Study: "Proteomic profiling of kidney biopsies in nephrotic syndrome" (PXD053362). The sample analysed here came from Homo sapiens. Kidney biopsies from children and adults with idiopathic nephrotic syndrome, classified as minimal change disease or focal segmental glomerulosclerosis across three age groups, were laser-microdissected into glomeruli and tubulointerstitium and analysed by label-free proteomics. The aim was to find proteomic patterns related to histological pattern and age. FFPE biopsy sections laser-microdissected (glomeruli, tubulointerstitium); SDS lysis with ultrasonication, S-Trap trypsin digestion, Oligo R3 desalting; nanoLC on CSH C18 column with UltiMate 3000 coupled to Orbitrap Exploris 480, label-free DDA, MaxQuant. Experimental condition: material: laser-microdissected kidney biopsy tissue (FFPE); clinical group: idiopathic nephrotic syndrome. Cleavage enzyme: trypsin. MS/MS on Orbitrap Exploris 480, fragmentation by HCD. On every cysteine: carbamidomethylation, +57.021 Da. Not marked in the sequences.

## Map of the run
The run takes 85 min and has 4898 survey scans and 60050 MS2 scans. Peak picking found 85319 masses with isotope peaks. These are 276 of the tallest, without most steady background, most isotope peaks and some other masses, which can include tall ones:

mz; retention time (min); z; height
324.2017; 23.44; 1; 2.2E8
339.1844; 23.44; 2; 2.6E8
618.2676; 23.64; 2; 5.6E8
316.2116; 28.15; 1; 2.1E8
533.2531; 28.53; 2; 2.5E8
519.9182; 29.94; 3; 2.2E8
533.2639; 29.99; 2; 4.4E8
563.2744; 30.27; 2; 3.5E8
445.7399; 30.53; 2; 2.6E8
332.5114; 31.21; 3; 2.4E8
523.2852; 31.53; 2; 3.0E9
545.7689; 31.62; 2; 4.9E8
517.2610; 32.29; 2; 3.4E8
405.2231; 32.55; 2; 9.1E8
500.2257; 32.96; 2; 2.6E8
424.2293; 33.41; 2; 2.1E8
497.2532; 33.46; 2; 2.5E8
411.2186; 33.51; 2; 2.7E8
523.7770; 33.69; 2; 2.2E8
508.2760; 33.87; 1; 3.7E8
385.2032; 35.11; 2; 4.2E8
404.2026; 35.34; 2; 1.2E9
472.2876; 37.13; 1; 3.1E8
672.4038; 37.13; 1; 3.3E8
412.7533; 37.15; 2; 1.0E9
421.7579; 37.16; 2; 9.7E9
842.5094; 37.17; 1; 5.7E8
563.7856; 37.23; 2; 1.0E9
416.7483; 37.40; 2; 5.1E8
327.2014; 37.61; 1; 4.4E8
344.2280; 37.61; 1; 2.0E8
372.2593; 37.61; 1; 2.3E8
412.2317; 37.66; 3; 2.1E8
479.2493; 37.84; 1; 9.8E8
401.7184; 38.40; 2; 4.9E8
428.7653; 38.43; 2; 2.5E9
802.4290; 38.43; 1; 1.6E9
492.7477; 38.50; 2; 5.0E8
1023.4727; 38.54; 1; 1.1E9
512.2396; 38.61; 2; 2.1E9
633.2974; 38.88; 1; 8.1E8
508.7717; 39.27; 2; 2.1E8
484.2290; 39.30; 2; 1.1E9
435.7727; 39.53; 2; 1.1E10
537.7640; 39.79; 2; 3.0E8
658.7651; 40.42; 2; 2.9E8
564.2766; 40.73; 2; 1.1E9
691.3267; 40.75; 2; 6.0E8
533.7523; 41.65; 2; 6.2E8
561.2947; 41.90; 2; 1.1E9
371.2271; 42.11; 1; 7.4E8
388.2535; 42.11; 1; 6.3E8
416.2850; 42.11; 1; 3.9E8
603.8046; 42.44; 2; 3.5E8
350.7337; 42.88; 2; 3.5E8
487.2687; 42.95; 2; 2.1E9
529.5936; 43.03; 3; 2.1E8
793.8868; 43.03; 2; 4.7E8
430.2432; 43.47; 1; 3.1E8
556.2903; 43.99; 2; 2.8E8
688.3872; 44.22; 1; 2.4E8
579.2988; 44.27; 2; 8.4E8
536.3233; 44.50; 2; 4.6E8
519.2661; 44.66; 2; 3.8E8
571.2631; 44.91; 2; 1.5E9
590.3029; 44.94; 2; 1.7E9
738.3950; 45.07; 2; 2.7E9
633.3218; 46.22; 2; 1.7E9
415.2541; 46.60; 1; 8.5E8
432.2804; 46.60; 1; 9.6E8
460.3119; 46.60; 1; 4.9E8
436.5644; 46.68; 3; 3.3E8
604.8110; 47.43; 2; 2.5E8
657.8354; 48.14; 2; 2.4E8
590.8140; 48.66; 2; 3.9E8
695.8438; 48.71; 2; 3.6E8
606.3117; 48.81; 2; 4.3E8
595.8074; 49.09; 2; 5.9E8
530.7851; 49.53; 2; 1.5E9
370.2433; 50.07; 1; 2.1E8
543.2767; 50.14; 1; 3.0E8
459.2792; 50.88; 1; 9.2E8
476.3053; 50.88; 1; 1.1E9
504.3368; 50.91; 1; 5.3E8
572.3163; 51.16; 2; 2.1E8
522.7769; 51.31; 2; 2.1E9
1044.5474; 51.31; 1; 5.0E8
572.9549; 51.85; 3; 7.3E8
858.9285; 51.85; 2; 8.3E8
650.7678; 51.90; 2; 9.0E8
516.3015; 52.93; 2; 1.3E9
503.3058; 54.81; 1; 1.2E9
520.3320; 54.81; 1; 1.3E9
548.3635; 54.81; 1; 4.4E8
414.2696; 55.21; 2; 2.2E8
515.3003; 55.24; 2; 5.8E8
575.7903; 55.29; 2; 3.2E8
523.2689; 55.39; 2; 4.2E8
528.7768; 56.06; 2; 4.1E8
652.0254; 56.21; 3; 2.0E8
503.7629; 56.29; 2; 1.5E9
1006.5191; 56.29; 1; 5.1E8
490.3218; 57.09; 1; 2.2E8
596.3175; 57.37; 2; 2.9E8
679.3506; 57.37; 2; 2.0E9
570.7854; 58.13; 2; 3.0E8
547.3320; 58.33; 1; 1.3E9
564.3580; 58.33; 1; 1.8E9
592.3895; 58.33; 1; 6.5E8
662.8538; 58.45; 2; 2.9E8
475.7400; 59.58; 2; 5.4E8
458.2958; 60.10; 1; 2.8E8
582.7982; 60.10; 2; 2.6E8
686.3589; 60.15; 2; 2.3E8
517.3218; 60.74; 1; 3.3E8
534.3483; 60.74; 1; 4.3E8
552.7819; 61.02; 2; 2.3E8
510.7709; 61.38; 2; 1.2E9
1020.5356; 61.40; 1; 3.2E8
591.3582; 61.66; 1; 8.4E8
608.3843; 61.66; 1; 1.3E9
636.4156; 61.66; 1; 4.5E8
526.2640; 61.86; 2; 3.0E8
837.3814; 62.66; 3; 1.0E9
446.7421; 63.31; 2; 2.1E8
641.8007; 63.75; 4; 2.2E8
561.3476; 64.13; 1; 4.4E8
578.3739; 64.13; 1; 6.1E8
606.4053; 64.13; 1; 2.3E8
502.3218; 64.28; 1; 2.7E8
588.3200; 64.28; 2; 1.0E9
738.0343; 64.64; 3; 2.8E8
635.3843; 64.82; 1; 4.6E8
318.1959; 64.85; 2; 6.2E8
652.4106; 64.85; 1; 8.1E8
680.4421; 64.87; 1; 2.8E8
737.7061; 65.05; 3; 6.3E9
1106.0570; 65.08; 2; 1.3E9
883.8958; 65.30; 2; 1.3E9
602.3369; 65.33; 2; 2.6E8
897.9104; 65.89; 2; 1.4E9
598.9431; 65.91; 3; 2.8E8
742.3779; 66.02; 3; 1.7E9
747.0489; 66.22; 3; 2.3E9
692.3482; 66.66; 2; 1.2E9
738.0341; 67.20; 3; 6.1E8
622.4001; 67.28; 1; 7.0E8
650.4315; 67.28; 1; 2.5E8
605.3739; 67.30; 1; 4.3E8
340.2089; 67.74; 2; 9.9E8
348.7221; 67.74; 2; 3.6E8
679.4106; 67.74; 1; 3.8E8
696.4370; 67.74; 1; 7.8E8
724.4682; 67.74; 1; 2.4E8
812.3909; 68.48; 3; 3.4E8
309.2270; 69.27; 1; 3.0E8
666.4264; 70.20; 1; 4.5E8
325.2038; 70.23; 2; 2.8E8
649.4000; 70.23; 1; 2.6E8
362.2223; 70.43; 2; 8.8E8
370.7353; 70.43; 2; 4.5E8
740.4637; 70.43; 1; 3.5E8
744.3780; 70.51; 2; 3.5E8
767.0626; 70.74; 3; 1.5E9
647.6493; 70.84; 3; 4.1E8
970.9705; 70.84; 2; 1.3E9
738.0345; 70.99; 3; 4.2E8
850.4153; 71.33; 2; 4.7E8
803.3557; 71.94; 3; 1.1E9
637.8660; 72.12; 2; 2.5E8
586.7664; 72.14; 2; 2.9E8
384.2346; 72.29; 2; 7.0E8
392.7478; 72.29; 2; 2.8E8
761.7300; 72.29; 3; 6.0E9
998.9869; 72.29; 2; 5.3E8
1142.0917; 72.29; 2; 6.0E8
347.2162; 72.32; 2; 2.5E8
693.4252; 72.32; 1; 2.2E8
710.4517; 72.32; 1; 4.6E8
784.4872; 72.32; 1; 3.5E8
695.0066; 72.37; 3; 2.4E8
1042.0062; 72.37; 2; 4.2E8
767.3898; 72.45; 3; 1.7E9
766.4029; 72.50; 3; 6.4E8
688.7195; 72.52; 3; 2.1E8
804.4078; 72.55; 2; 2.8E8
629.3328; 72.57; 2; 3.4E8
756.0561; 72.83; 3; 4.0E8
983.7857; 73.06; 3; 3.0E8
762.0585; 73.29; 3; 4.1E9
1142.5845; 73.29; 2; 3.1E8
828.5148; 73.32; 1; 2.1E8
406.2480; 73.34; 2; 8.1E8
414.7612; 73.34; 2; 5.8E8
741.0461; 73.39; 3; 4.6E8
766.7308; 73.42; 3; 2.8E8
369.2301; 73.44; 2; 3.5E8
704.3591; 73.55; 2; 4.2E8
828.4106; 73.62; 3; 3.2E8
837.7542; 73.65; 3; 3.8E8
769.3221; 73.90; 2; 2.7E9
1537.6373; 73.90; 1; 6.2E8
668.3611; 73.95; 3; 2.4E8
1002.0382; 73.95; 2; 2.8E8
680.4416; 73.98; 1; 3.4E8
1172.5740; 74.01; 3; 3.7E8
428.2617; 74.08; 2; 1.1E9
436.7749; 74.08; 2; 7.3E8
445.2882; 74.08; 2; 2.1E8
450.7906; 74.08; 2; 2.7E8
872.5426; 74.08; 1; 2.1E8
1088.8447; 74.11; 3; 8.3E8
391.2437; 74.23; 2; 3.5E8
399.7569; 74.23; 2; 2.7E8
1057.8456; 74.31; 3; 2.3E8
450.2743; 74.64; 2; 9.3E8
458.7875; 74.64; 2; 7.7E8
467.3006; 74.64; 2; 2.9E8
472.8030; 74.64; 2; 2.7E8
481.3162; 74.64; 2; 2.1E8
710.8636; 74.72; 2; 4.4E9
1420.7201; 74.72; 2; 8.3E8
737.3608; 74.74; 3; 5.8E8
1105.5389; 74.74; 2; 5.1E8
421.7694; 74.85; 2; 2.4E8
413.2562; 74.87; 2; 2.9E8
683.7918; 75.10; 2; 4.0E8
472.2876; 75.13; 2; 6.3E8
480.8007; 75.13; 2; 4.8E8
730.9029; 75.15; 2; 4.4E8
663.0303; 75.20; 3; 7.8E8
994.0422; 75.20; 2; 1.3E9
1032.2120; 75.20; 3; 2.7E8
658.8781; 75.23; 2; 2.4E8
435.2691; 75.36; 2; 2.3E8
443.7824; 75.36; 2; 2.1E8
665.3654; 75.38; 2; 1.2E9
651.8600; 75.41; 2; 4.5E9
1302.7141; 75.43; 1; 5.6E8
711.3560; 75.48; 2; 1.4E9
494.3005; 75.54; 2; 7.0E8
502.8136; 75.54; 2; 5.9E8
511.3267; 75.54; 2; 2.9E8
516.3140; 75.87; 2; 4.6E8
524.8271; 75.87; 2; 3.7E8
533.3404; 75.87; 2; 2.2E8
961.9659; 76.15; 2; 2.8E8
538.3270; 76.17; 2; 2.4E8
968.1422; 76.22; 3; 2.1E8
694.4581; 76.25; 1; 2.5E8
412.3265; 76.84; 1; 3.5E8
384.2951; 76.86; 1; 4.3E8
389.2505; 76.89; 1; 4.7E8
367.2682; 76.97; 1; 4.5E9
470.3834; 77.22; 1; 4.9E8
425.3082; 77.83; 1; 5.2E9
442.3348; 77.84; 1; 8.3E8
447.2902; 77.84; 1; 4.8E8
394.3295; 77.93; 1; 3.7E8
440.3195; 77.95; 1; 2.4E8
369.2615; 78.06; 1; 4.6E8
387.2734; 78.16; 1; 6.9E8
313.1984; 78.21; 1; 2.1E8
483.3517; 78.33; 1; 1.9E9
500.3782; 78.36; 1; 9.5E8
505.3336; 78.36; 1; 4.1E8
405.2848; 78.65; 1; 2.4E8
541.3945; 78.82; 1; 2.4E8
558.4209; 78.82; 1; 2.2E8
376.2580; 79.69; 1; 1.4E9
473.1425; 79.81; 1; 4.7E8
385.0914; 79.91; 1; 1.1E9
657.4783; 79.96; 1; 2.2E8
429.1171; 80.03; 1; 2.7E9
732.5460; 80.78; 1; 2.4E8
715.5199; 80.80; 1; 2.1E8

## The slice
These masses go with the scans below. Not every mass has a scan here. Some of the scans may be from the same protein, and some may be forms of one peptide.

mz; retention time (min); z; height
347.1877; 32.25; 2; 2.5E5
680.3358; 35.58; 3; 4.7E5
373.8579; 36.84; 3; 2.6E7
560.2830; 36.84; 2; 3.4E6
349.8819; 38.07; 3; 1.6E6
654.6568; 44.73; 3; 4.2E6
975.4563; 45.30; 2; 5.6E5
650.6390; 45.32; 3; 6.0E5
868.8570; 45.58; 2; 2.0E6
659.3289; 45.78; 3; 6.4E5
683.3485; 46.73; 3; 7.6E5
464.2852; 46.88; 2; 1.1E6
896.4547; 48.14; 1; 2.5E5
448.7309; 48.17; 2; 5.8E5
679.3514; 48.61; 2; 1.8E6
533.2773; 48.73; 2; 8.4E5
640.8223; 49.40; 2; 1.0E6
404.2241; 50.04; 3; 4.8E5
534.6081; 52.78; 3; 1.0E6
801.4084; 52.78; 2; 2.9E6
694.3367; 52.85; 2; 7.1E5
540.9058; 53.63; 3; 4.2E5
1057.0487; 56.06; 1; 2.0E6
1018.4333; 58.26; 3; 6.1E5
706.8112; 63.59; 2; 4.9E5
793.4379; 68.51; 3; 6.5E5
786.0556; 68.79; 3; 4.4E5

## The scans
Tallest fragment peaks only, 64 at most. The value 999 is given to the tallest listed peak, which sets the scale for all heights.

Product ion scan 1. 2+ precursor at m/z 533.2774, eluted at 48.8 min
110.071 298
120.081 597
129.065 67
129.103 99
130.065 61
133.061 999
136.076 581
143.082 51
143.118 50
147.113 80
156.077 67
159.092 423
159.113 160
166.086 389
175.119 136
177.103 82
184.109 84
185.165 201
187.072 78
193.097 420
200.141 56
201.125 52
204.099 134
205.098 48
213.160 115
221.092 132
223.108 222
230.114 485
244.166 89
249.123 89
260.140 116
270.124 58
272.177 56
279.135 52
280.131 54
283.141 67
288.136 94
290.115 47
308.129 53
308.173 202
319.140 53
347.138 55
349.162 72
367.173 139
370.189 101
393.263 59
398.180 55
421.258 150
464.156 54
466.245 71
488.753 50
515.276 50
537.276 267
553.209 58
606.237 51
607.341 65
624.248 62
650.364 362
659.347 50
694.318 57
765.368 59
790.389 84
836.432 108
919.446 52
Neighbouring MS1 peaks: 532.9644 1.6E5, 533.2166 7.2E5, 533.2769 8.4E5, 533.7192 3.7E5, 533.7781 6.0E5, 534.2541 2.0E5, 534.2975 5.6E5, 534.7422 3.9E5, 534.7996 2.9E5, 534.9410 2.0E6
Peak annotations:
| m/z | ion |
|---|---|
| 110.071 | imm H |
| 129.065 | b2+ |
| 133.061 | y1+ |
| 159.092 | imm W |
| 230.114 | b3+ |
| 308.173 | int AVH |
| 349.162 | y3-H2O+ |
| 367.173 | y3+ |
| 398.180 | b4-H2O+ |
| 421.258 | int LAVH |
| 466.245 | y4+ |
| 488.753 | y9-H2O++ |
| 537.276 | y5+ |
| 650.364 | y6+ |
| 836.432 | b8+ |
Top candidate: AGTWLAVHPN
ID confidence: near certain, 99%
Source protein: Sushi domain-containing protein 2 (SUSD2, Q9UGT4)

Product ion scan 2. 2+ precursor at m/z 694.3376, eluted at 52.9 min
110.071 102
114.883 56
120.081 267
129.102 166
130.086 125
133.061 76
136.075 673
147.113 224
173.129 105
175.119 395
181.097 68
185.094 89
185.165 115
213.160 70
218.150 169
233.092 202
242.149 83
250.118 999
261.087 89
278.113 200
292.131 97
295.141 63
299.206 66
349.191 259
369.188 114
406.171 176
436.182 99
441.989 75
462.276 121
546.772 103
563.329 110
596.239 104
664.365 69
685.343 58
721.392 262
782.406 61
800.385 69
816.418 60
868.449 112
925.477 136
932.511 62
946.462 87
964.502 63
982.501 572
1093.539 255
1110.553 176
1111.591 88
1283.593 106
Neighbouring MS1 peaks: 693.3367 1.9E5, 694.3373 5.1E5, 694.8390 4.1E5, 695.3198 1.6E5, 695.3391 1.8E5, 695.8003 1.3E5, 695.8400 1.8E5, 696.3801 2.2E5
Peak annotations:
| m/z | ion |
|---|---|
| 120.081 | imm F |
| 129.102 | y1-H2O+ |
| 130.086 | y1-NH3+ |
| 136.075 | imm Y |
| 147.113 | y1+ |
| 218.150 | y2+ |
| 250.118 | a2+ |
| 261.087 | b2-NH3+ |
| 278.113 | b2+ |
| 292.131 | int YQ |
| 349.191 | y3+ |
| 406.171 | b3+ |
| 462.276 | y4+ |
| 546.772 | y11-H2O++ |
| 563.329 | y5+ |
| 664.365 | y6+ |
| 685.343 | precursor-H2O++ |
| 721.392 | y7+ |
| 868.449 | y8+ |
| 925.477 | y9+ |
| 964.502 | y10-H2O+ |
| 982.501 | y10+ |
| 1093.539 | y11-NH3+ |
| 1110.553 | y11+ |
Top candidate: NYQGGFGTTLMAK
ID confidence: near certain, 99%
Source protein: 3-hydroxyisobutyrate dehydrogenase, mitochondrial (HIBADH, P31937)

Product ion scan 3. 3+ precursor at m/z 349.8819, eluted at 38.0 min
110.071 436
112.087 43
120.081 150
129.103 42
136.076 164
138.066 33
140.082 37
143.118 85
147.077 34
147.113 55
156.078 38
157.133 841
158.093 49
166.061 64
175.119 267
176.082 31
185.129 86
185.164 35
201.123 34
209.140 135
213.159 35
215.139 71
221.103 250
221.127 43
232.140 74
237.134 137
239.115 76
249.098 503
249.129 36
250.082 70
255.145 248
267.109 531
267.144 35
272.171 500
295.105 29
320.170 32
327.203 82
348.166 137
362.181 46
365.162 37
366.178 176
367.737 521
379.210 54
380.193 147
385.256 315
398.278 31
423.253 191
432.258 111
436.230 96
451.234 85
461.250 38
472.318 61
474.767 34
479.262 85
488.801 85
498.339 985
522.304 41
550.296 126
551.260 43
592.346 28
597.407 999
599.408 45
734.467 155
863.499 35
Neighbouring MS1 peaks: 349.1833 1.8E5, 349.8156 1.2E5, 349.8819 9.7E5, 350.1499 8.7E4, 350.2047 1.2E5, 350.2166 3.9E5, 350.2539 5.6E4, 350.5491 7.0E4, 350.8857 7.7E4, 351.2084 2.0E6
Peak annotations:
| m/z | ion |
|---|---|
| 110.071 | imm H |
| 112.087 | imm R-NH3 |
| 157.133 | a2+ |
| 158.093 | y1-NH3+ |
| 175.119 | y1+ |
| 185.129 | b2+ |
| 185.164 | int VI-CO |
| 209.140 | int HV-CO |
| 213.159 | int VI |
| 237.134 | int HV |
| 239.115 | int EH-CO |
| 249.098 | int EH-H2O |
| 255.145 | y2-NH3+ |
| 267.109 | int EH |
| 272.171 | y2+ |
| 348.166 | int EHV-H2O |
| 362.181 | int IEH-H2O |
| 366.178 | int EHV |
| 367.737 | y6++ |
| 380.193 | int IEH |
| 385.256 | y3+ |
| 423.253 | y7-H2O++ |
| 432.258 | y7++ |
| 451.234 | b4+ |
| 479.262 | int IEHV |
| 488.801 | y8++ |
| 498.339 | y4+ |
| 522.304 | a5+ |
| 550.296 | b5+ |
| 597.407 | y5+ |
| 734.467 | y6+ |
Top candidate: AIEHVIIPR
ID confidence: near certain, 99%
Source protein: V-type proton ATPase subunit D (ATP6V1D, Q9Y5K8)

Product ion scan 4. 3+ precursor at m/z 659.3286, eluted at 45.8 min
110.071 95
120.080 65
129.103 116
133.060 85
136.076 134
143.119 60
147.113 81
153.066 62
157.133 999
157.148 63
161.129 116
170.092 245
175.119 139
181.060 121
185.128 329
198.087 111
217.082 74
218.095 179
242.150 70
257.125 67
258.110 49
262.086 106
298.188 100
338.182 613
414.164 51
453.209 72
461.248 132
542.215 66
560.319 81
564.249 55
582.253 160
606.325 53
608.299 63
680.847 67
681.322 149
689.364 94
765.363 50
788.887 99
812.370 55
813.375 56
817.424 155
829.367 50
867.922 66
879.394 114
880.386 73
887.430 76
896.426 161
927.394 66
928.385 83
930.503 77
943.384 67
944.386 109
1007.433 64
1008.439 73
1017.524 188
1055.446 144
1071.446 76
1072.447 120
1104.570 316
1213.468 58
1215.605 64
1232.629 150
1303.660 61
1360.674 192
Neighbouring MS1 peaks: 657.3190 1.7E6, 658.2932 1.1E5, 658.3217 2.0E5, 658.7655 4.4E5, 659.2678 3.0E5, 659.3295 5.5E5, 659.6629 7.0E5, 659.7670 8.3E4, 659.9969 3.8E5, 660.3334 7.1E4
Peak annotations: none
Top candidate: unassigned

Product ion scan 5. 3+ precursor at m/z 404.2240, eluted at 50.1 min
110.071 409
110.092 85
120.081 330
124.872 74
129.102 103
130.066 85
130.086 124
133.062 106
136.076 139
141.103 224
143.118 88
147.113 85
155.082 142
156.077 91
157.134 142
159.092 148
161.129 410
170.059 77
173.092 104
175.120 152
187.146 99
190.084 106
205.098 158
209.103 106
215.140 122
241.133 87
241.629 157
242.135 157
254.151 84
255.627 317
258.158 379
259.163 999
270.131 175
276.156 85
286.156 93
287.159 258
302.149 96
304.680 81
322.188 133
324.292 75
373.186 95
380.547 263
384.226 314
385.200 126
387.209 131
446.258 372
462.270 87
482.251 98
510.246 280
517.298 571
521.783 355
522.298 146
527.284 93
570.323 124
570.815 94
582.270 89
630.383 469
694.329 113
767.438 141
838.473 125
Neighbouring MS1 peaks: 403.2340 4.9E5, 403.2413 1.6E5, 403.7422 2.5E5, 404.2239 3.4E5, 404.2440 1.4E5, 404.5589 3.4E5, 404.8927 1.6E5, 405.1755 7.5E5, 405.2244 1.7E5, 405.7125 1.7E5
Peak annotations: none
Top candidate: not identified

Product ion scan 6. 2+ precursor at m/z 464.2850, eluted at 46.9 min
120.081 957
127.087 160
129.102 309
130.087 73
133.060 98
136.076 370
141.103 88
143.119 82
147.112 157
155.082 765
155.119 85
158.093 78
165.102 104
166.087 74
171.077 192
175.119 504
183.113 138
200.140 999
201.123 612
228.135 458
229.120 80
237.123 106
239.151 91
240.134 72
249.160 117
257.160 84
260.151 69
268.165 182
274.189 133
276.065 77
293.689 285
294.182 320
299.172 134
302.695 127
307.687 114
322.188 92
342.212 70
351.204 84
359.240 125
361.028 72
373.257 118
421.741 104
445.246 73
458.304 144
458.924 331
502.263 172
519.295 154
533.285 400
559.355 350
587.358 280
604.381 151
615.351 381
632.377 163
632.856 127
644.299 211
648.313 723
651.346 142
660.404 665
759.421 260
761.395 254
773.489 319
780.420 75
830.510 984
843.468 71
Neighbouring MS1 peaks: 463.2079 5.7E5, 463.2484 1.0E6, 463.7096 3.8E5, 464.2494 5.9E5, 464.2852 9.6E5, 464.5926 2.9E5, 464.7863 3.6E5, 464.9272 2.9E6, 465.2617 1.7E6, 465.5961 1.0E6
Peak annotations:
| m/z | ion |
|---|---|
| 127.087 | a2+ |
| 155.082 | b2+ |
| 158.093 | y1-NH3+ |
| 175.119 | y1+ |
| 268.165 | b3+ |
| 342.212 | y3-NH3+ |
| 351.204 | b4-H2O+ |
| 359.240 | y3+ |
| 458.304 | y4+ |
| 559.355 | y5+ |
| 660.404 | y6+ |
| 773.489 | y7+ |
| 830.510 | y8+ |
Top candidate: PGLTTVLAR
ID confidence: near certain, 99%
Source protein: DnaJ homolog subfamily C member 11 (DNAJC11, Q9NVH1)

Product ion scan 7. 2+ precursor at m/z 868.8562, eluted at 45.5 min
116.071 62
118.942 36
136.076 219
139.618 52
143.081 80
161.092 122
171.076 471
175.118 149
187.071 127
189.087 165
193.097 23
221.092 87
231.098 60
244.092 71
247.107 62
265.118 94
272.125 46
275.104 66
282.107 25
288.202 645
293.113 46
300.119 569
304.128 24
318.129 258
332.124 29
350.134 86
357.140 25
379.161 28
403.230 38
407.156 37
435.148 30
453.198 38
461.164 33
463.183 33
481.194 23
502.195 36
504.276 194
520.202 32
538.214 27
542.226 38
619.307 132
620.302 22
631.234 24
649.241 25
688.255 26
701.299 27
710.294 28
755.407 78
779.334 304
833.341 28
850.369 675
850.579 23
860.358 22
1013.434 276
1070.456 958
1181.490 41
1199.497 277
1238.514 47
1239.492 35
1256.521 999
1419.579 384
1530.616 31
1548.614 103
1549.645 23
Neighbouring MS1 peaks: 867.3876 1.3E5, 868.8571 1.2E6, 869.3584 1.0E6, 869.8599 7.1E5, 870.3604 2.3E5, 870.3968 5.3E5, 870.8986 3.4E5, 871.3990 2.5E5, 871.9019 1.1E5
Peak annotations:
| m/z | ion |
|---|---|
| 136.076 | imm Y |
| 161.092 | a2+ |
| 171.076 | b2-H2O+ |
| 175.118 | y1+ |
| 187.071 | int GE |
| 189.087 | b2+ |
| 193.097 | int YG-CO |
| 221.092 | int YG |
| 231.098 | int TE |
| 244.092 | int GEG |
| 265.118 | int EY-CO |
| 275.104 | int EY-H2O |
| 288.202 | y2+ |
| 293.113 | int EY |
| 300.119 | b3-H2O+ |
| 318.129 | b3+ |
| 332.124 | int EYG-H2O |
| 350.134 | int EYG |
| 403.230 | y3+ |
| 407.156 | int YGEG |
| 453.198 | a4+ |
| 463.183 | b4-H2O+ |
| 481.194 | b4+ |
| 504.276 | y4+ |
| 520.202 | b5-H2O+ |
| 538.214 | b5+ |
| 619.307 | y5+ |
| 649.241 | b6-H2O+ |
| 710.294 | y12++ |
| 779.334 | y6+ |
| 833.341 | y7-NH3+ |
| 850.369 | y7+ |
| 1013.434 | y8+ |
| 1070.456 | y9+ |
| 1181.490 | y10-H2O+ |
| 1199.497 | y10+ |
| 1238.514 | y11-H2O+ |
| 1239.492 | y11-NH3+ |
| 1256.521 | y11+ |
| 1419.579 | y12+ |
| 1530.616 | y13-H2O+ |
| 1548.614 | y13+ |
Top candidate: STEYGEGYACDTDLR
ID confidence: near certain, 99%
Source protein: Uromodulin (UMOD, P07911)

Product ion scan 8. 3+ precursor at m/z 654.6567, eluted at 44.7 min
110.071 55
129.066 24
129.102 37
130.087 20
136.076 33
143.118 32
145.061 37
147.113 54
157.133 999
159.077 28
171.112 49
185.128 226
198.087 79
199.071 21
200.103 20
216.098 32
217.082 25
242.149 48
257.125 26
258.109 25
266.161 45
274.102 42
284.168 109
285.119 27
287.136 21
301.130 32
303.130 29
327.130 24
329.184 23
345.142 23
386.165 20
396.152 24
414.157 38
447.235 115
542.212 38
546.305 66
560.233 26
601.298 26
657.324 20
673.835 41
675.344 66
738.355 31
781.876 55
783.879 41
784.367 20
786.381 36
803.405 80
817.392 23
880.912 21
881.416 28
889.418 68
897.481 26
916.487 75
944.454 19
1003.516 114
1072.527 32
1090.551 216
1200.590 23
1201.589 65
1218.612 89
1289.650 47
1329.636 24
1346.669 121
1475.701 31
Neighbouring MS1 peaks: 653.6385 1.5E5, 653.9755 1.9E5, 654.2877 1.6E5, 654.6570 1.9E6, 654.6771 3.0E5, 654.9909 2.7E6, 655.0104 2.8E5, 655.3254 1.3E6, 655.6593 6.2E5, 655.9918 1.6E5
Peak annotations:
| m/z | ion |
|---|---|
| 110.071 | imm H |
| 129.066 | int GA |
| 129.102 | y1-H2O+ |
| 130.087 | y1-NH3+ |
| 136.076 | imm Y |
| 143.118 | int IG-CO |
| 145.061 | int GS |
| 147.113 | y1+ |
| 157.133 | a2+ |
| 159.077 | int SA |
| 171.112 | int IG |
| 185.128 | b2+ |
| 198.087 | int QS-H2O |
| 199.071 | int SE-H2O |
| 200.103 | int AQ |
| 216.098 | int QS |
| 217.082 | int SE |
| 242.149 | b3+ |
| 257.125 | int GAQ |
| 258.109 | int QE |
| 266.161 | y2-H2O+ |
| 274.102 | int SEG |
| 284.168 | y2+ |
| 285.119 | int QSS-H2O |
| 287.136 | int AQS |
| 301.130 | int YH |
| 303.130 | int QSS |
| 329.184 | b4+ |
| 345.142 | int ASEG |
| 386.165 | int EGAQ |
| 447.235 | y3+ |
| 546.305 | y4+ |
| 601.298 | y10-NH3++ |
| 673.835 | y12++ |
| 675.344 | y5+ |
| 738.355 | y13++ |
| 781.876 | y14++ |
| 786.381 | y6-NH3+ |
| 803.405 | y6+ |
| 817.392 | y15++ |
| 880.912 | y17-NH3++ |
| 881.416 | y17-NH3++ M+1 |
| 889.418 | y17++ |
| 916.487 | y7+ |
| 1003.516 | y8+ |
| 1072.527 | y9-H2O+ |
| 1090.551 | y9+ |
| 1200.590 | y10-H2O+ |
| 1201.589 | y10-NH3+ |
| 1218.612 | y10+ |
| 1289.650 | y11+ |
| 1329.636 | y12-NH3+ |
| 1346.669 | y12+ |
| 1475.701 | y13+ |
Top candidate: AIGSASEGAQSSLQEVYHK
ID confidence: near certain, 99%
Source protein: Proteasome subunit alpha type-5 (PSMA5, P28066)

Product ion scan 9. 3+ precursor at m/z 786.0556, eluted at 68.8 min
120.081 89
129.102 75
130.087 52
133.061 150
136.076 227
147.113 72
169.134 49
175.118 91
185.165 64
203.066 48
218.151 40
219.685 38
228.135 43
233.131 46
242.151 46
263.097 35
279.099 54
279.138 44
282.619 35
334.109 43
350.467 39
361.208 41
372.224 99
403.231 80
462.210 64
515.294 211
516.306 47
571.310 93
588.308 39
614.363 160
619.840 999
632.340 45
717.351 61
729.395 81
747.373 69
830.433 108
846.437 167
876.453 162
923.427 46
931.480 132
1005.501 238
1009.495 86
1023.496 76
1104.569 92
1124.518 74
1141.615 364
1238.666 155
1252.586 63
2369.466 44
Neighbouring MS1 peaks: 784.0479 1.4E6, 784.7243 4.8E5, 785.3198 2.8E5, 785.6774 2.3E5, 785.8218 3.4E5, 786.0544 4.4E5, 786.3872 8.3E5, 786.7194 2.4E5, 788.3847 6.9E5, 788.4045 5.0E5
Peak annotations:
| m/z | ion |
|---|---|
| 120.081 | imm F |
| 136.076 | imm Y |
| 175.118 | y1+ |
| 372.224 | b3+ |
| 515.294 | y5+ |
| 614.363 | y6+ |
| 632.340 | b5+ |
| 729.395 | y7+ |
| 747.373 | b6+ |
| 846.437 | b7+ |
| 876.453 | y8+ |
| 1005.501 | y9+ |
| 1009.495 | b8+ |
| 1104.569 | y10+ |
| 1124.518 | b9+ |
| 1252.586 | b10+ |
Top candidate: K[Methyl]TQPYDVYDQVEFDVPVGSR
ID confidence: toss-up, 55%
Could also be: something else [toss-up, 45%]
Source protein: NADH dehydrogenase [ubiquinone] iron-sulfur protein 2, mitochondrial (NDUFS2, O75306), if the peptide is right

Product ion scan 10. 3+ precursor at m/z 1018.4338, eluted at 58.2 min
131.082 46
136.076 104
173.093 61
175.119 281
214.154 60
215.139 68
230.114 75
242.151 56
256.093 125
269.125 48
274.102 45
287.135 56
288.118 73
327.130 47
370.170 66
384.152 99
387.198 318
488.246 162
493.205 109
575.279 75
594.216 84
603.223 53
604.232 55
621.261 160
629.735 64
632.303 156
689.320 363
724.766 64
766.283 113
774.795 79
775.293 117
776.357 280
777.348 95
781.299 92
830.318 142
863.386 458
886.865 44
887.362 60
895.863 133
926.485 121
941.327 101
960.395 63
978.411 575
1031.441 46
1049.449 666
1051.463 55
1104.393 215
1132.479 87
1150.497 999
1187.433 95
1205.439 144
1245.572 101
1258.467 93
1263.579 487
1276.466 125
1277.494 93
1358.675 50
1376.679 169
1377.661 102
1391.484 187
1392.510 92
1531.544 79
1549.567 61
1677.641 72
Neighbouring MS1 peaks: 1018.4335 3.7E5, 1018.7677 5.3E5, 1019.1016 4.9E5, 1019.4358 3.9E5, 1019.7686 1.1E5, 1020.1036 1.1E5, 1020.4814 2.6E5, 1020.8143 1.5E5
Peak annotations:
| m/z | ion |
|---|---|
| 136.076 | imm Y |
| 173.093 | int TA |
| 175.119 | y1+ |
| 214.154 | int QL-CO |
| 215.139 | int LT |
| 230.114 | int TQ |
| 242.151 | int QL |
| 256.093 | int DGT-H2O |
| 269.125 | int GTQ-H2O |
| 274.102 | int DGT |
| 287.135 | int GTQ |
| 288.118 | int TAD |
| 370.170 | y3-NH3+ |
| 387.198 | y3+ |
| 488.246 | y4+ |
| 493.205 | b5+ |
| 575.279 | y5+ |
| 604.232 | b6-NH3+ |
| 621.261 | b6+ |
| 632.303 | y6+ |
| 689.320 | y7+ |
| 776.357 | y8+ |
| 781.299 | b7+ |
| 863.386 | y9+ |
| 941.327 | b8+ |
| 960.395 | y10-H2O+ |
| 978.411 | y10+ |
| 1031.441 | y11-H2O+ |
| 1049.449 | y11+ |
| 1104.393 | b9+ |
| 1132.479 | y12-H2O+ |
| 1150.497 | y12+ |
| 1187.433 | b10-H2O+ |
| 1205.439 | b10+ |
| 1245.572 | y13-H2O+ |
| 1258.467 | b11-H2O+ |
| 1263.579 | y13+ |
| 1276.466 | b11+ |
| 1376.679 | y14+ |
| 1391.484 | b12+ |
| 1531.544 | b14-H2O+ |
| 1549.567 | b14+ |
| 1677.641 | b15+ |
Top candidate: YGSGQQCCYTADGTQLLTADSSGGSTPDR
ID confidence: near certain, 99%
Source protein: Sushi domain-containing protein 2 (SUSD2, Q9UGT4)

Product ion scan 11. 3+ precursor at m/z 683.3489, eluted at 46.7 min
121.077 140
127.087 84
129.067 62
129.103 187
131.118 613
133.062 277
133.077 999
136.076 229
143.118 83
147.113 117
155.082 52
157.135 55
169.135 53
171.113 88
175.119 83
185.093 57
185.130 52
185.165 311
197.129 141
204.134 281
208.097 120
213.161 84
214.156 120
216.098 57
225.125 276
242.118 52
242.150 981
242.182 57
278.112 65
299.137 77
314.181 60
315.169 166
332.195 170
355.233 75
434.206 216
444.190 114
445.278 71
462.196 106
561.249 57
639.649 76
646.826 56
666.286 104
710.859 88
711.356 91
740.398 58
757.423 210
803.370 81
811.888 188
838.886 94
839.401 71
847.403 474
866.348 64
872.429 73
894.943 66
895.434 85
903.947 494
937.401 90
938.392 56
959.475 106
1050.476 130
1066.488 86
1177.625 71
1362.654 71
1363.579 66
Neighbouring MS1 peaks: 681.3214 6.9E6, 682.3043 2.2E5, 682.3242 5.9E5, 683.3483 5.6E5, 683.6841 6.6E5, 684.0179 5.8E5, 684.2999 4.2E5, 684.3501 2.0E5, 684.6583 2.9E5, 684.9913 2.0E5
Peak annotations:
| m/z | ion |
|---|---|
| 129.103 | y1-H2O+ |
| 136.076 | imm Y |
| 147.113 | y1+ |
| 157.135 | int IA-CO |
| 185.130 | int IA |
| 204.134 | y2+ |
| 214.156 | a2+ |
| 216.098 | int TN |
| 225.125 | b2-NH3+ |
| 242.150 | b2+ |
| 278.112 | int NY |
| 314.181 | y3-H2O+ |
| 315.169 | y3-NH3+ |
| 332.195 | y3+ |
| 355.233 | b3+ |
| 445.278 | y4+ |
| 710.859 | y12++ |
| 711.356 | y12++ M+1 |
| 740.398 | y7-NH3+ |
| 757.423 | y7+ |
| 803.370 | y14-NH3++ |
| 811.888 | y14++ |
| 838.886 | y15-NH3++ |
| 847.403 | y15++ |
| 894.943 | y16-H2O++ |
| 895.434 | y16-NH3++ |
| 903.947 | y16++ |
| 959.475 | y17-NH3++ |
| 1177.625 | y10+ |
Top candidate: LQIASDENYK[Methyl]DPTNLQGK
ID confidence: toss-up, 60%
Could also be: LQIASDENYKD[Methyl]PTNLQGK [long shot, 25%]; something else [long shot, 15%]
Source protein: Spectrin alpha chain, non-erythrocytic 1 (SPTAN1, Q13813)

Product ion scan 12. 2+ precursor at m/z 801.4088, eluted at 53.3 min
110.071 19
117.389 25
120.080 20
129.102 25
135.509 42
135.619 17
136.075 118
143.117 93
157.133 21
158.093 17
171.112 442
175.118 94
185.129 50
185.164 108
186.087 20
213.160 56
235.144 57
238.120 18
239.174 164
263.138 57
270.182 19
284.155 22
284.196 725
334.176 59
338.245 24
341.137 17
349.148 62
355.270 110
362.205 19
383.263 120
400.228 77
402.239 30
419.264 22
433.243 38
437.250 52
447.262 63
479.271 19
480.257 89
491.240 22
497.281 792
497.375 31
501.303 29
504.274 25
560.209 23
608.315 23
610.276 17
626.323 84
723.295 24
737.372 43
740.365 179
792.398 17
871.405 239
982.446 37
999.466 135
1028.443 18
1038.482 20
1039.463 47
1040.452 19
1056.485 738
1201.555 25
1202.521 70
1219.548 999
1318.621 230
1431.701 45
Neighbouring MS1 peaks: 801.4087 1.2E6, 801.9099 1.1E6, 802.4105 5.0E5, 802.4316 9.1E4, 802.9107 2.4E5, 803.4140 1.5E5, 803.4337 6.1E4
Peak annotations:
| m/z | ion |
|---|---|
| 136.075 | imm Y |
| 143.117 | a2+ |
| 157.133 | int AL-CO |
| 158.093 | y1-NH3+ |
| 171.112 | b2+ |
| 175.118 | y1+ |
| 185.129 | int AL |
| 185.164 | int LV-CO |
| 186.087 | int GQ |
| 213.160 | int LV |
| 235.144 | int VY-CO |
| 263.138 | int VY |
| 284.196 | b3+ |
| 349.148 | int YGQ |
| 355.270 | a4+ |
| 383.263 | b4+ |
| 400.228 | y4+ |
| 433.243 | int LVYG |
| 480.257 | y5-NH3+ |
| 497.281 | y5+ |
| 608.315 | y6-H2O+ |
| 610.276 | y11++ |
| 626.323 | y6+ |
| 740.365 | y7+ |
| 792.398 | precursor-H2O++ |
| 871.405 | y8+ |
| 982.446 | y9-NH3+ |
| 999.466 | y9+ |
| 1038.482 | y10-H2O+ |
| 1039.463 | y10-NH3+ |
| 1056.485 | y10+ |
| 1202.521 | y11-NH3+ |
| 1219.548 | y11+ |
| 1318.621 | y12+ |
| 1431.701 | y13+ |
Top candidate: VALVYGQMNEPPGAR
ID confidence: near certain, 99%
Source protein: ATP synthase F(1) complex subunit beta, mitochondrial (ATP5F1B, P06576)

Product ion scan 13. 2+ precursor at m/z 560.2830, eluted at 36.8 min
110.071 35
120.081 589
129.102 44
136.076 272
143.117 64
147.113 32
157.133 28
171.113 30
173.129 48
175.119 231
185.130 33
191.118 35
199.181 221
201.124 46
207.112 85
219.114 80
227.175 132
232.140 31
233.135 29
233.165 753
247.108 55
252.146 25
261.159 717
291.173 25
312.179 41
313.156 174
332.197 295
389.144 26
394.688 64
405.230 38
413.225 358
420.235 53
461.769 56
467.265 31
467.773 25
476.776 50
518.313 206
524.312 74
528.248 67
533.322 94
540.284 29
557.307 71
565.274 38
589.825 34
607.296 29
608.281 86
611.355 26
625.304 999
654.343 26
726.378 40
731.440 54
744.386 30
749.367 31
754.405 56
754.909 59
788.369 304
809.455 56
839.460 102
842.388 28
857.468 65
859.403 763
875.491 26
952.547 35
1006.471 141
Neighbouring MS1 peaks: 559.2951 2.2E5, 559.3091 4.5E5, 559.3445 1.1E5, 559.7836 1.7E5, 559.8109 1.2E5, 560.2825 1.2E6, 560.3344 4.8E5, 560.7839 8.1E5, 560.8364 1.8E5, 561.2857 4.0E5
Peak annotations:
| m/z | ion |
|---|---|
| 110.071 | imm H |
| 120.081 | imm F |
| 136.076 | imm Y |
| 175.119 | y1+ |
| 191.118 | int FA-CO |
| 219.114 | int FA |
| 233.165 | a2+ |
| 261.159 | b2+ |
| 312.179 | y2+ |
| 313.156 | y5++ |
| 332.197 | b3+ |
| 394.688 | y6++ |
| 413.225 | y3+ |
| 528.248 | y4+ |
| 607.296 | y5-H2O+ |
| 608.281 | y5-NH3+ |
| 625.304 | y5+ |
| 788.369 | y6+ |
| 859.403 | y7+ |
| 1006.471 | y8+ |
Top candidate: LFAYPDTHR
ID confidence: near certain, 99%
Source protein: Catalase (CAT, P04040)

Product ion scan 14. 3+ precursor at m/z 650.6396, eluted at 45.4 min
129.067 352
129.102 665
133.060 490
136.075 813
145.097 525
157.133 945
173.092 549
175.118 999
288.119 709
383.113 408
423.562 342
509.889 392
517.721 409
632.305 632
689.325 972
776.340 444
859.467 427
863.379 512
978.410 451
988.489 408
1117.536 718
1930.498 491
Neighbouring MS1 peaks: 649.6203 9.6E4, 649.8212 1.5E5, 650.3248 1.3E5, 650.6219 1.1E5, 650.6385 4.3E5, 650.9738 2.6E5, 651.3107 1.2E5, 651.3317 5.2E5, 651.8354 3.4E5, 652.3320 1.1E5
Relative to scan 10, this peptide measures about 1103.38 Da lighter. Recurring here: scan 10's y1+, y6+, y7+, y8+, y9+ and y10+.
Peak annotations:
| m/z | ion |
|---|---|
| 145.097 | a2+ |
| 173.092 | b2+ |
| 175.118 | y1+ |
| 288.119 | b3+ |
| 632.305 | y6+ |
| 689.325 | y7+ |
| 776.340 | y8+ |
| 863.379 | y9+ |
| 978.410 | y10+ |
Top candidate: TADGTQLLTADSSGGSTPDR
ID confidence: very likely, 90%
Source protein: Sushi domain-containing protein 2 (SUSD2, Q9UGT4)

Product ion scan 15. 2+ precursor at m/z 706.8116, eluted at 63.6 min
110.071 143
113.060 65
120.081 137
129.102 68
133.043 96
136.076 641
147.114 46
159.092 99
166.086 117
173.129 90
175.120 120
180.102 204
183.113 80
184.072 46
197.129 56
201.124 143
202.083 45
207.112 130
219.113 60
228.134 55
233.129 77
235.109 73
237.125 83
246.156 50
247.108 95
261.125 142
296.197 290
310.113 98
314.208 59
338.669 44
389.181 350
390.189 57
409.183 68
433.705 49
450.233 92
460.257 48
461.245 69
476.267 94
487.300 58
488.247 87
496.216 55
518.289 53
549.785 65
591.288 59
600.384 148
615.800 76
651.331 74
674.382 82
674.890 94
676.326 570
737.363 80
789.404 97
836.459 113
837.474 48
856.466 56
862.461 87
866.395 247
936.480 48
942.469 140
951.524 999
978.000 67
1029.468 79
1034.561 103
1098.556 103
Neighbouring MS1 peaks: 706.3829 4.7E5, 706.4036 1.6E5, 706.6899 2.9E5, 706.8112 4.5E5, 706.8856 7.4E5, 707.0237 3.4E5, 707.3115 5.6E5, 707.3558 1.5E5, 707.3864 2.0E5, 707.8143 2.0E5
Peak annotations:
| m/z | ion |
|---|---|
| 110.071 | imm H |
| 120.081 | imm F |
| 136.076 | imm Y |
| 166.086 | y1+ |
| 219.113 | y2-H2O+ |
| 237.125 | y2+ |
| 310.113 | b3+ |
| 409.183 | b4+ |
| 433.705 | b8++ |
| 496.216 | b5+ |
| 591.288 | b6-H2O+ |
| 737.363 | b7+ |
| 866.395 | b8+ |
| 1029.468 | b9+ |
Top candidate: DGHVSLQEYM[Oxidation]AF
ID confidence: very likely, 95%
Source protein: Spectrin alpha chain, non-erythrocytic 1 (SPTAN1, Q13813)

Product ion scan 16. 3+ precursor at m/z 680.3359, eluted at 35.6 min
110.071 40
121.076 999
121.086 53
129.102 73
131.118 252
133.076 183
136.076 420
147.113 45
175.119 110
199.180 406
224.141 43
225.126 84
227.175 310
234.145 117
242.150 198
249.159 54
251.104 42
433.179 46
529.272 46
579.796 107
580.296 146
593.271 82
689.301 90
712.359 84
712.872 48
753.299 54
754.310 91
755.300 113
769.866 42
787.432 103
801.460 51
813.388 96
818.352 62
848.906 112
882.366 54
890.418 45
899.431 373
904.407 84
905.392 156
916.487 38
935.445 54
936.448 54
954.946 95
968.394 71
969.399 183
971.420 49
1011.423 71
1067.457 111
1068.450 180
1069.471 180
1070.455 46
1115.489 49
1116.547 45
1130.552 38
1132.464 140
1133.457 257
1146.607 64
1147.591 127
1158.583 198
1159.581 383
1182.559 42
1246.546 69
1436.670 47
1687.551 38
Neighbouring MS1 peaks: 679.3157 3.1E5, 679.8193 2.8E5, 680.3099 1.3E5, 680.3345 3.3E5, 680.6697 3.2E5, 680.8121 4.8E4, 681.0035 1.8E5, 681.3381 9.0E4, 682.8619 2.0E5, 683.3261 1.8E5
Peak annotations: none
Top candidate: none found

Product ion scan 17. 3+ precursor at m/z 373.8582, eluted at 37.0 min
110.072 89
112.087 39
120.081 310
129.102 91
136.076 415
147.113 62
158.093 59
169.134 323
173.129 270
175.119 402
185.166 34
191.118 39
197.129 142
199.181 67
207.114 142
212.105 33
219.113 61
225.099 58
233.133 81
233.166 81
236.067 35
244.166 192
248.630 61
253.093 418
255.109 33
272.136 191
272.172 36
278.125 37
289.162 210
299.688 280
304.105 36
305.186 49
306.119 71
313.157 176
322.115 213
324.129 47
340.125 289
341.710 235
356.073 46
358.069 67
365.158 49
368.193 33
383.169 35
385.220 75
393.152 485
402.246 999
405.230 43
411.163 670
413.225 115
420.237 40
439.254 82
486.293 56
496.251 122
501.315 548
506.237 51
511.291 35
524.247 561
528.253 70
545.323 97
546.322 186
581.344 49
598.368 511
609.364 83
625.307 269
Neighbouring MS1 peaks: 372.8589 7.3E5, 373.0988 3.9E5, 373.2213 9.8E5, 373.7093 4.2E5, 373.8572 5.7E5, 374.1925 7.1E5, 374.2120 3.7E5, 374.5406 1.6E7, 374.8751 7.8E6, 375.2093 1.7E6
The same neutral mass as scan 13, in a different charge state and at about the same time. Recurring here: that scan's y1+, y3+, y4+, y5+ and y5++.
Peak annotations:
| m/z | ion |
|---|---|
| 110.072 | imm H |
| 112.087 | imm R-NH3 |
| 120.081 | imm F |
| 136.076 | imm Y |
| 158.093 | y1-NH3+ |
| 175.119 | y1+ |
| 207.114 | y3++ |
| 233.166 | a2+ |
| 313.157 | y5++ |
| 413.225 | y3+ |
| 528.253 | y4+ |
| 625.307 | y5+ |
Top candidate: LFAYPDTHR
ID confidence: very likely, 95%
Source protein: Catalase (CAT, P04040)
Further peaks fit a co-eluting peptide: DHSAIPVINR [z=3] - b2+ 253.093, y2+ 289.162, b3+ 340.125, y3+ 402.246, b4+ 411.163, y4+ 501.315, b5+ 524.247, y5+ 598.368

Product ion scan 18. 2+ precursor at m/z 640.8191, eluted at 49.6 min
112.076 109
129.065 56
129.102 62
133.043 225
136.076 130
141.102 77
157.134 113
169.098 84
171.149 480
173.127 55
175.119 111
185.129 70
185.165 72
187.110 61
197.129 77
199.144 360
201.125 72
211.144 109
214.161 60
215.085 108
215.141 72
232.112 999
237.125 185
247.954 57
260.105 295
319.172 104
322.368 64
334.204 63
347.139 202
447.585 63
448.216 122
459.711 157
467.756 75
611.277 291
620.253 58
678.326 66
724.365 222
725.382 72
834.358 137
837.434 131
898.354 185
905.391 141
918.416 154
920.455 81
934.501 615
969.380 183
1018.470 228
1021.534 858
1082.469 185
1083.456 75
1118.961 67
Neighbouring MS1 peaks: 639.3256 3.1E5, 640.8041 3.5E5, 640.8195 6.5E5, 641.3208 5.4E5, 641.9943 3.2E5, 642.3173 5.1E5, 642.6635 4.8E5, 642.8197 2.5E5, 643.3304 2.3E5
Peak annotations:
| m/z | ion |
|---|---|
| 133.043 | a1+ |
| 136.076 | imm Y |
| 175.119 | y1+ |
| 211.144 | int PL |
| 232.112 | a2+ |
| 260.105 | b2+ |
| 319.172 | y3+ |
| 347.139 | b3+ |
| 448.216 | y4+ |
| 467.756 | y8++ |
| 611.277 | y5+ |
| 724.365 | y6+ |
| 837.434 | y7+ |
| 934.501 | y8+ |
| 1021.534 | y9+ |
Top candidate: CVSPLLYESGR
ID confidence: near certain, 99%
Source protein: Sushi domain-containing protein 2 (SUSD2, Q9UGT4)

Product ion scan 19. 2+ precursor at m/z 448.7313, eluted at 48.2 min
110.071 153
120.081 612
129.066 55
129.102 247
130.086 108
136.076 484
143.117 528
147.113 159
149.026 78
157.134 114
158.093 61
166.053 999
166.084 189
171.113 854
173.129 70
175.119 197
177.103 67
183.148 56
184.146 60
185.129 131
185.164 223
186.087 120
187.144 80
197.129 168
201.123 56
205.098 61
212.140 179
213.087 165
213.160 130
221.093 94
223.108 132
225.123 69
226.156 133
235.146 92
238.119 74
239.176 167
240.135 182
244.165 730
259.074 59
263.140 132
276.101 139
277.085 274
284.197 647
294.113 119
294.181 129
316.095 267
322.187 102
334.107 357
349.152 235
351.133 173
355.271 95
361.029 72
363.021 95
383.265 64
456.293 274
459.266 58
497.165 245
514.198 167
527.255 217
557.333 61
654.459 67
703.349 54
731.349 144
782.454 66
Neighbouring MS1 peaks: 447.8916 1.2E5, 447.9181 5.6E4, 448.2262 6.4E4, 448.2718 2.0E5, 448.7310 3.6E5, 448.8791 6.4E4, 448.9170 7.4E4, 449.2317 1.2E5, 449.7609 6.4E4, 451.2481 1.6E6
Against scan 12, the neutral mass is about 705.36 Da lighter. Recurring here: that scan's b2+, b3+ and b4+. Shifted by that mass: that scan's y8+ to 166.053 (y1+ here), y9+ to 294.113 (y2+ here), y10+ to 351.133 (y3+ here), y11+ to 514.198 (y4+ here).
Peak annotations:
| m/z | ion |
|---|---|
| 136.076 | imm Y |
| 143.117 | a2+ |
| 166.053 | y1+ |
| 171.113 | b2+ |
| 276.101 | y2-H2O+ |
| 277.085 | y2-NH3+ |
| 284.197 | b3+ |
| 294.113 | y2+ |
| 334.107 | y3-NH3+ |
| 349.152 | int YGQ |
| 351.133 | y3+ |
| 355.271 | a4+ |
| 383.265 | b4+ |
| 497.165 | y4-NH3+ |
| 514.198 | y4+ |
Top candidate: VALVYGQM[Oxidation]
ID confidence: near certain, 99%
Source protein: ATP synthase F(1) complex subunit beta, mitochondrial (ATP5F1B, P06576)

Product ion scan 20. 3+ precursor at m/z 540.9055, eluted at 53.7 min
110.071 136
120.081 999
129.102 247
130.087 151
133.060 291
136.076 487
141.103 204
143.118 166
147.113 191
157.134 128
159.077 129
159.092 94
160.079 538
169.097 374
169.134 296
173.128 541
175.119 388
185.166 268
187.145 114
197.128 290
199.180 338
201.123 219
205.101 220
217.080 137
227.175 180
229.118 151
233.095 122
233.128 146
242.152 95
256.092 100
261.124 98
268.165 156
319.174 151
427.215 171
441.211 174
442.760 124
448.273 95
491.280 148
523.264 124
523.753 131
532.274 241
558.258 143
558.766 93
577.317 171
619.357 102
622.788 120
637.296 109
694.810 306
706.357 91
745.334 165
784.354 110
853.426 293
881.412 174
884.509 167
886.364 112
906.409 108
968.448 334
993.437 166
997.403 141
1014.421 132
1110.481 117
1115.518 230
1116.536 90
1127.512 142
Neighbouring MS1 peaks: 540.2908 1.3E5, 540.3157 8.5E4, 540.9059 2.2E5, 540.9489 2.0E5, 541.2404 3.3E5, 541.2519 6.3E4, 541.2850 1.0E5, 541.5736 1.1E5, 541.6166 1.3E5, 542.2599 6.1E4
Peak annotations:
| m/z | ion |
|---|---|
| 120.081 | imm F |
| 175.119 | y1+ |
| 205.101 | a2+ |
| 233.095 | b2+ |
| 427.215 | y6++ |
| 448.273 | y3+ |
| 558.258 | y8++ |
| 577.317 | y4+ |
| 622.788 | y9++ |
| 694.810 | y11++ |
| 706.357 | y5+ |
| 745.334 | y12++ |
| 853.426 | y6+ |
| 968.448 | y7+ |
| 1115.518 | y8+ |
Top candidate: MTGSEFDFEEMK[Methyl]R
ID confidence: very likely, 85%
Could also be: something else [long shot, 15%]
Source protein: Rab GDP dissociation inhibitor beta (GDI2, P50395)

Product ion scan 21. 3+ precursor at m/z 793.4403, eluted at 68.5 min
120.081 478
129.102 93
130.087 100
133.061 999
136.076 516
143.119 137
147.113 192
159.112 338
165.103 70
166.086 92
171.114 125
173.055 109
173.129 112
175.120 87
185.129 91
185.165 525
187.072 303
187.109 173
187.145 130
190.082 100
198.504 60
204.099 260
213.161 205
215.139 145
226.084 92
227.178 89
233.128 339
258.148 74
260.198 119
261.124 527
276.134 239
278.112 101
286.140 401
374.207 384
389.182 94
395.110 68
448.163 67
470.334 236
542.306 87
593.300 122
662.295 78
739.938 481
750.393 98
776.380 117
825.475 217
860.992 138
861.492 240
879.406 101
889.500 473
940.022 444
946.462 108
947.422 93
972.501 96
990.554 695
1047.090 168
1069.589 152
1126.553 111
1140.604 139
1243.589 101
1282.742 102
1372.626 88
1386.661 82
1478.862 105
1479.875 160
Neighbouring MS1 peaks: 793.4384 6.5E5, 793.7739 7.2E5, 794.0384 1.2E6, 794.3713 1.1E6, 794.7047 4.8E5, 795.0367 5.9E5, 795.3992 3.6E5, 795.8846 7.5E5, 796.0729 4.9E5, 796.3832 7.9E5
Peak annotations: none
Top candidate: no peptide assigned

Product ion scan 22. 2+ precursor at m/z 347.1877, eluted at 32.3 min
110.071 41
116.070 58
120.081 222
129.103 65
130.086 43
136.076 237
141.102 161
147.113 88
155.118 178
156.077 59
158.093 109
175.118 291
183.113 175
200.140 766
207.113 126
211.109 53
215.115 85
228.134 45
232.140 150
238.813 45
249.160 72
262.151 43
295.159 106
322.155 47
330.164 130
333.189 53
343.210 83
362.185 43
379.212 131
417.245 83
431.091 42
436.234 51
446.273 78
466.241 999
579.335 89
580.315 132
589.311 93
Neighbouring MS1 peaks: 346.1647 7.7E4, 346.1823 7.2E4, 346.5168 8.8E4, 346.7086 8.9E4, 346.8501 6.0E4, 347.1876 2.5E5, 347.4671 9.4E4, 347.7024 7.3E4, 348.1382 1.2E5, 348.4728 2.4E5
Peak annotations:
| m/z | ion |
|---|---|
| 120.081 | imm F |
| 158.093 | y1-NH3+ |
| 175.118 | y1+ |
| 200.140 | a3+ |
| 215.115 | y2-NH3+ |
| 228.134 | b3+ |
| 232.140 | y2+ |
| 362.185 | y3-NH3+ |
| 379.212 | y3+ |
| 466.241 | y4+ |
Top candidate: GGISFGR
ID confidence: near certain, 98%
Source protein: Astrotactin-2 (ASTN2, O75129)

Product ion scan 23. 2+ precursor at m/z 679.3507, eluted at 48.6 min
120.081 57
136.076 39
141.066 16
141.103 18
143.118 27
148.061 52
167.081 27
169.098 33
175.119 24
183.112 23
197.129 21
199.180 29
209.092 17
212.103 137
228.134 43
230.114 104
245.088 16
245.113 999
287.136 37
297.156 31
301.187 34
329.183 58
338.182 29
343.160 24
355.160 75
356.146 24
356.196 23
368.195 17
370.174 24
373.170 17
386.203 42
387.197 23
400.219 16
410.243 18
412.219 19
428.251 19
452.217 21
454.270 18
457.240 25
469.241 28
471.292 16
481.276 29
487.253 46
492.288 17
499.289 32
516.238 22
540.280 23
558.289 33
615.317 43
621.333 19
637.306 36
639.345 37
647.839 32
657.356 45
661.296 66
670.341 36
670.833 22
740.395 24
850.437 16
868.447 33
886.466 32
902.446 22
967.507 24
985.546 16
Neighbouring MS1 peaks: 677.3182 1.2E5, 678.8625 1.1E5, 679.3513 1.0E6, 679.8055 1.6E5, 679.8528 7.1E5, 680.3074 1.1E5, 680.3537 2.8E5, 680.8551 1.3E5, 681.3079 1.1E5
Peak annotations:
| m/z | ion |
|---|---|
| 141.066 | b2-H2O+ |
| 148.061 | y1+ |
| 212.103 | b3-H2O+ |
| 228.134 | int QV |
| 230.114 | b3+ |
| 245.113 | y2+ |
| 301.187 | a4+ |
| 329.183 | b4+ |
| 355.160 | y3-H2O+ |
| 356.146 | y3-NH3+ |
| 356.196 | int QVQ |
| 368.195 | b5-H2O+ |
| 373.170 | y3+ |
| 386.203 | b5+ |
| 457.240 | int TQVQ |
| 471.292 | a6+ |
| 481.276 | b6-H2O+ |
| 499.289 | b6+ |
| 639.345 | b8-H2O+ |
| 657.356 | b8+ |
| 670.341 | precursor-H2O++ |
| 670.833 | precursor-NH3++ |
| 740.395 | b9-H2O+ |
| 868.447 | b10-H2O+ |
| 886.466 | b10+ |
| 967.507 | b11-H2O+ |
| 985.546 | b11+ |
Top candidate: ASAVGIGTTQVQPE
ID confidence: near certain, 99%
Source protein: MICOS complex subunit MIC60 (IMMT, Q16891)

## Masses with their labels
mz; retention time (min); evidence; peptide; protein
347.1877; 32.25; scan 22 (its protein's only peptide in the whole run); GGISFGR; ASTN2 (rests on one peptide)
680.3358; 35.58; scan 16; unlabelled; -
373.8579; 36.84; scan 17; LFAYPDTHR; CAT
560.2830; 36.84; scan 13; LFAYPDTHR; CAT
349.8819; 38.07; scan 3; AIEHVIIPR; ATP6V1D
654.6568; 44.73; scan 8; AIGSASEGAQSSLQEVYHK; PSMA5
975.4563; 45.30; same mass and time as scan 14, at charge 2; TADGTQLLTADSSGGSTPDR; SUSD2
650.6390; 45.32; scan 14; TADGTQLLTADSSGGSTPDR; SUSD2
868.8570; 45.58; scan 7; STEYGEGYACDTDLR; UMOD
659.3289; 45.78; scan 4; unlabelled; -
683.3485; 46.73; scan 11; LQIASDENYK[Methyl]DPTNLQGK (site uncertain); SPTAN1
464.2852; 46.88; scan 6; PGLTTVLAR; DNAJC11
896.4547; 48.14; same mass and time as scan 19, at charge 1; VALVYGQM[Oxidation]; ATP5F1B
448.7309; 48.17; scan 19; VALVYGQM[Oxidation]; ATP5F1B
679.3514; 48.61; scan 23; ASAVGIGTTQVQPE; IMMT
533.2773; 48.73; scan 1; AGTWLAVHPN; SUSD2
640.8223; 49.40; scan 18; CVSPLLYESGR; SUSD2
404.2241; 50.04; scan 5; unlabelled; -
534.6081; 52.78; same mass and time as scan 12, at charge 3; VALVYGQMNEPPGAR; ATP5F1B
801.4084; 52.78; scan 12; VALVYGQMNEPPGAR; ATP5F1B
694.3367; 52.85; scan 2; NYQGGFGTTLMAK; HIBADH
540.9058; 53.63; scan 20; MTGSEFDFEEMK[Methyl]R; GDI2
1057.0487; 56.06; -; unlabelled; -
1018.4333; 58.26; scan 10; YGSGQQCCYTADGTQLLTADSSGGSTPDR; SUSD2
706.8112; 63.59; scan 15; DGHVSLQEYM[Oxidation]AF; SPTAN1
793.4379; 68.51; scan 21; unlabelled; -
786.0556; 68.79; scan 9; K[Methyl]TQPYDVYDQVEFDVPVGSR (uncertain); NDUFS2, if the peptide is right

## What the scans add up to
- Scans 1, 10, 14 and 18: 4 peptides of Sushi domain-containing protein 2 (SUSD2, Q9UGT4). These scans cover residues 115-125, 141-150 and 360-388 of its 822 residues.
- Scans 11 and 15: 2 peptides of Spectrin alpha chain, non-erythrocytic 1 (SPTAN1, Q13813). These scans cover residues 64-81 and 2383-2394 of its 2472 residues.
- Scans 12 and 19: 2 peptides of ATP synthase F(1) complex subunit beta, mitochondrial (ATP5F1B, P06576). These scans cover residues 265-279 of its 529 residues.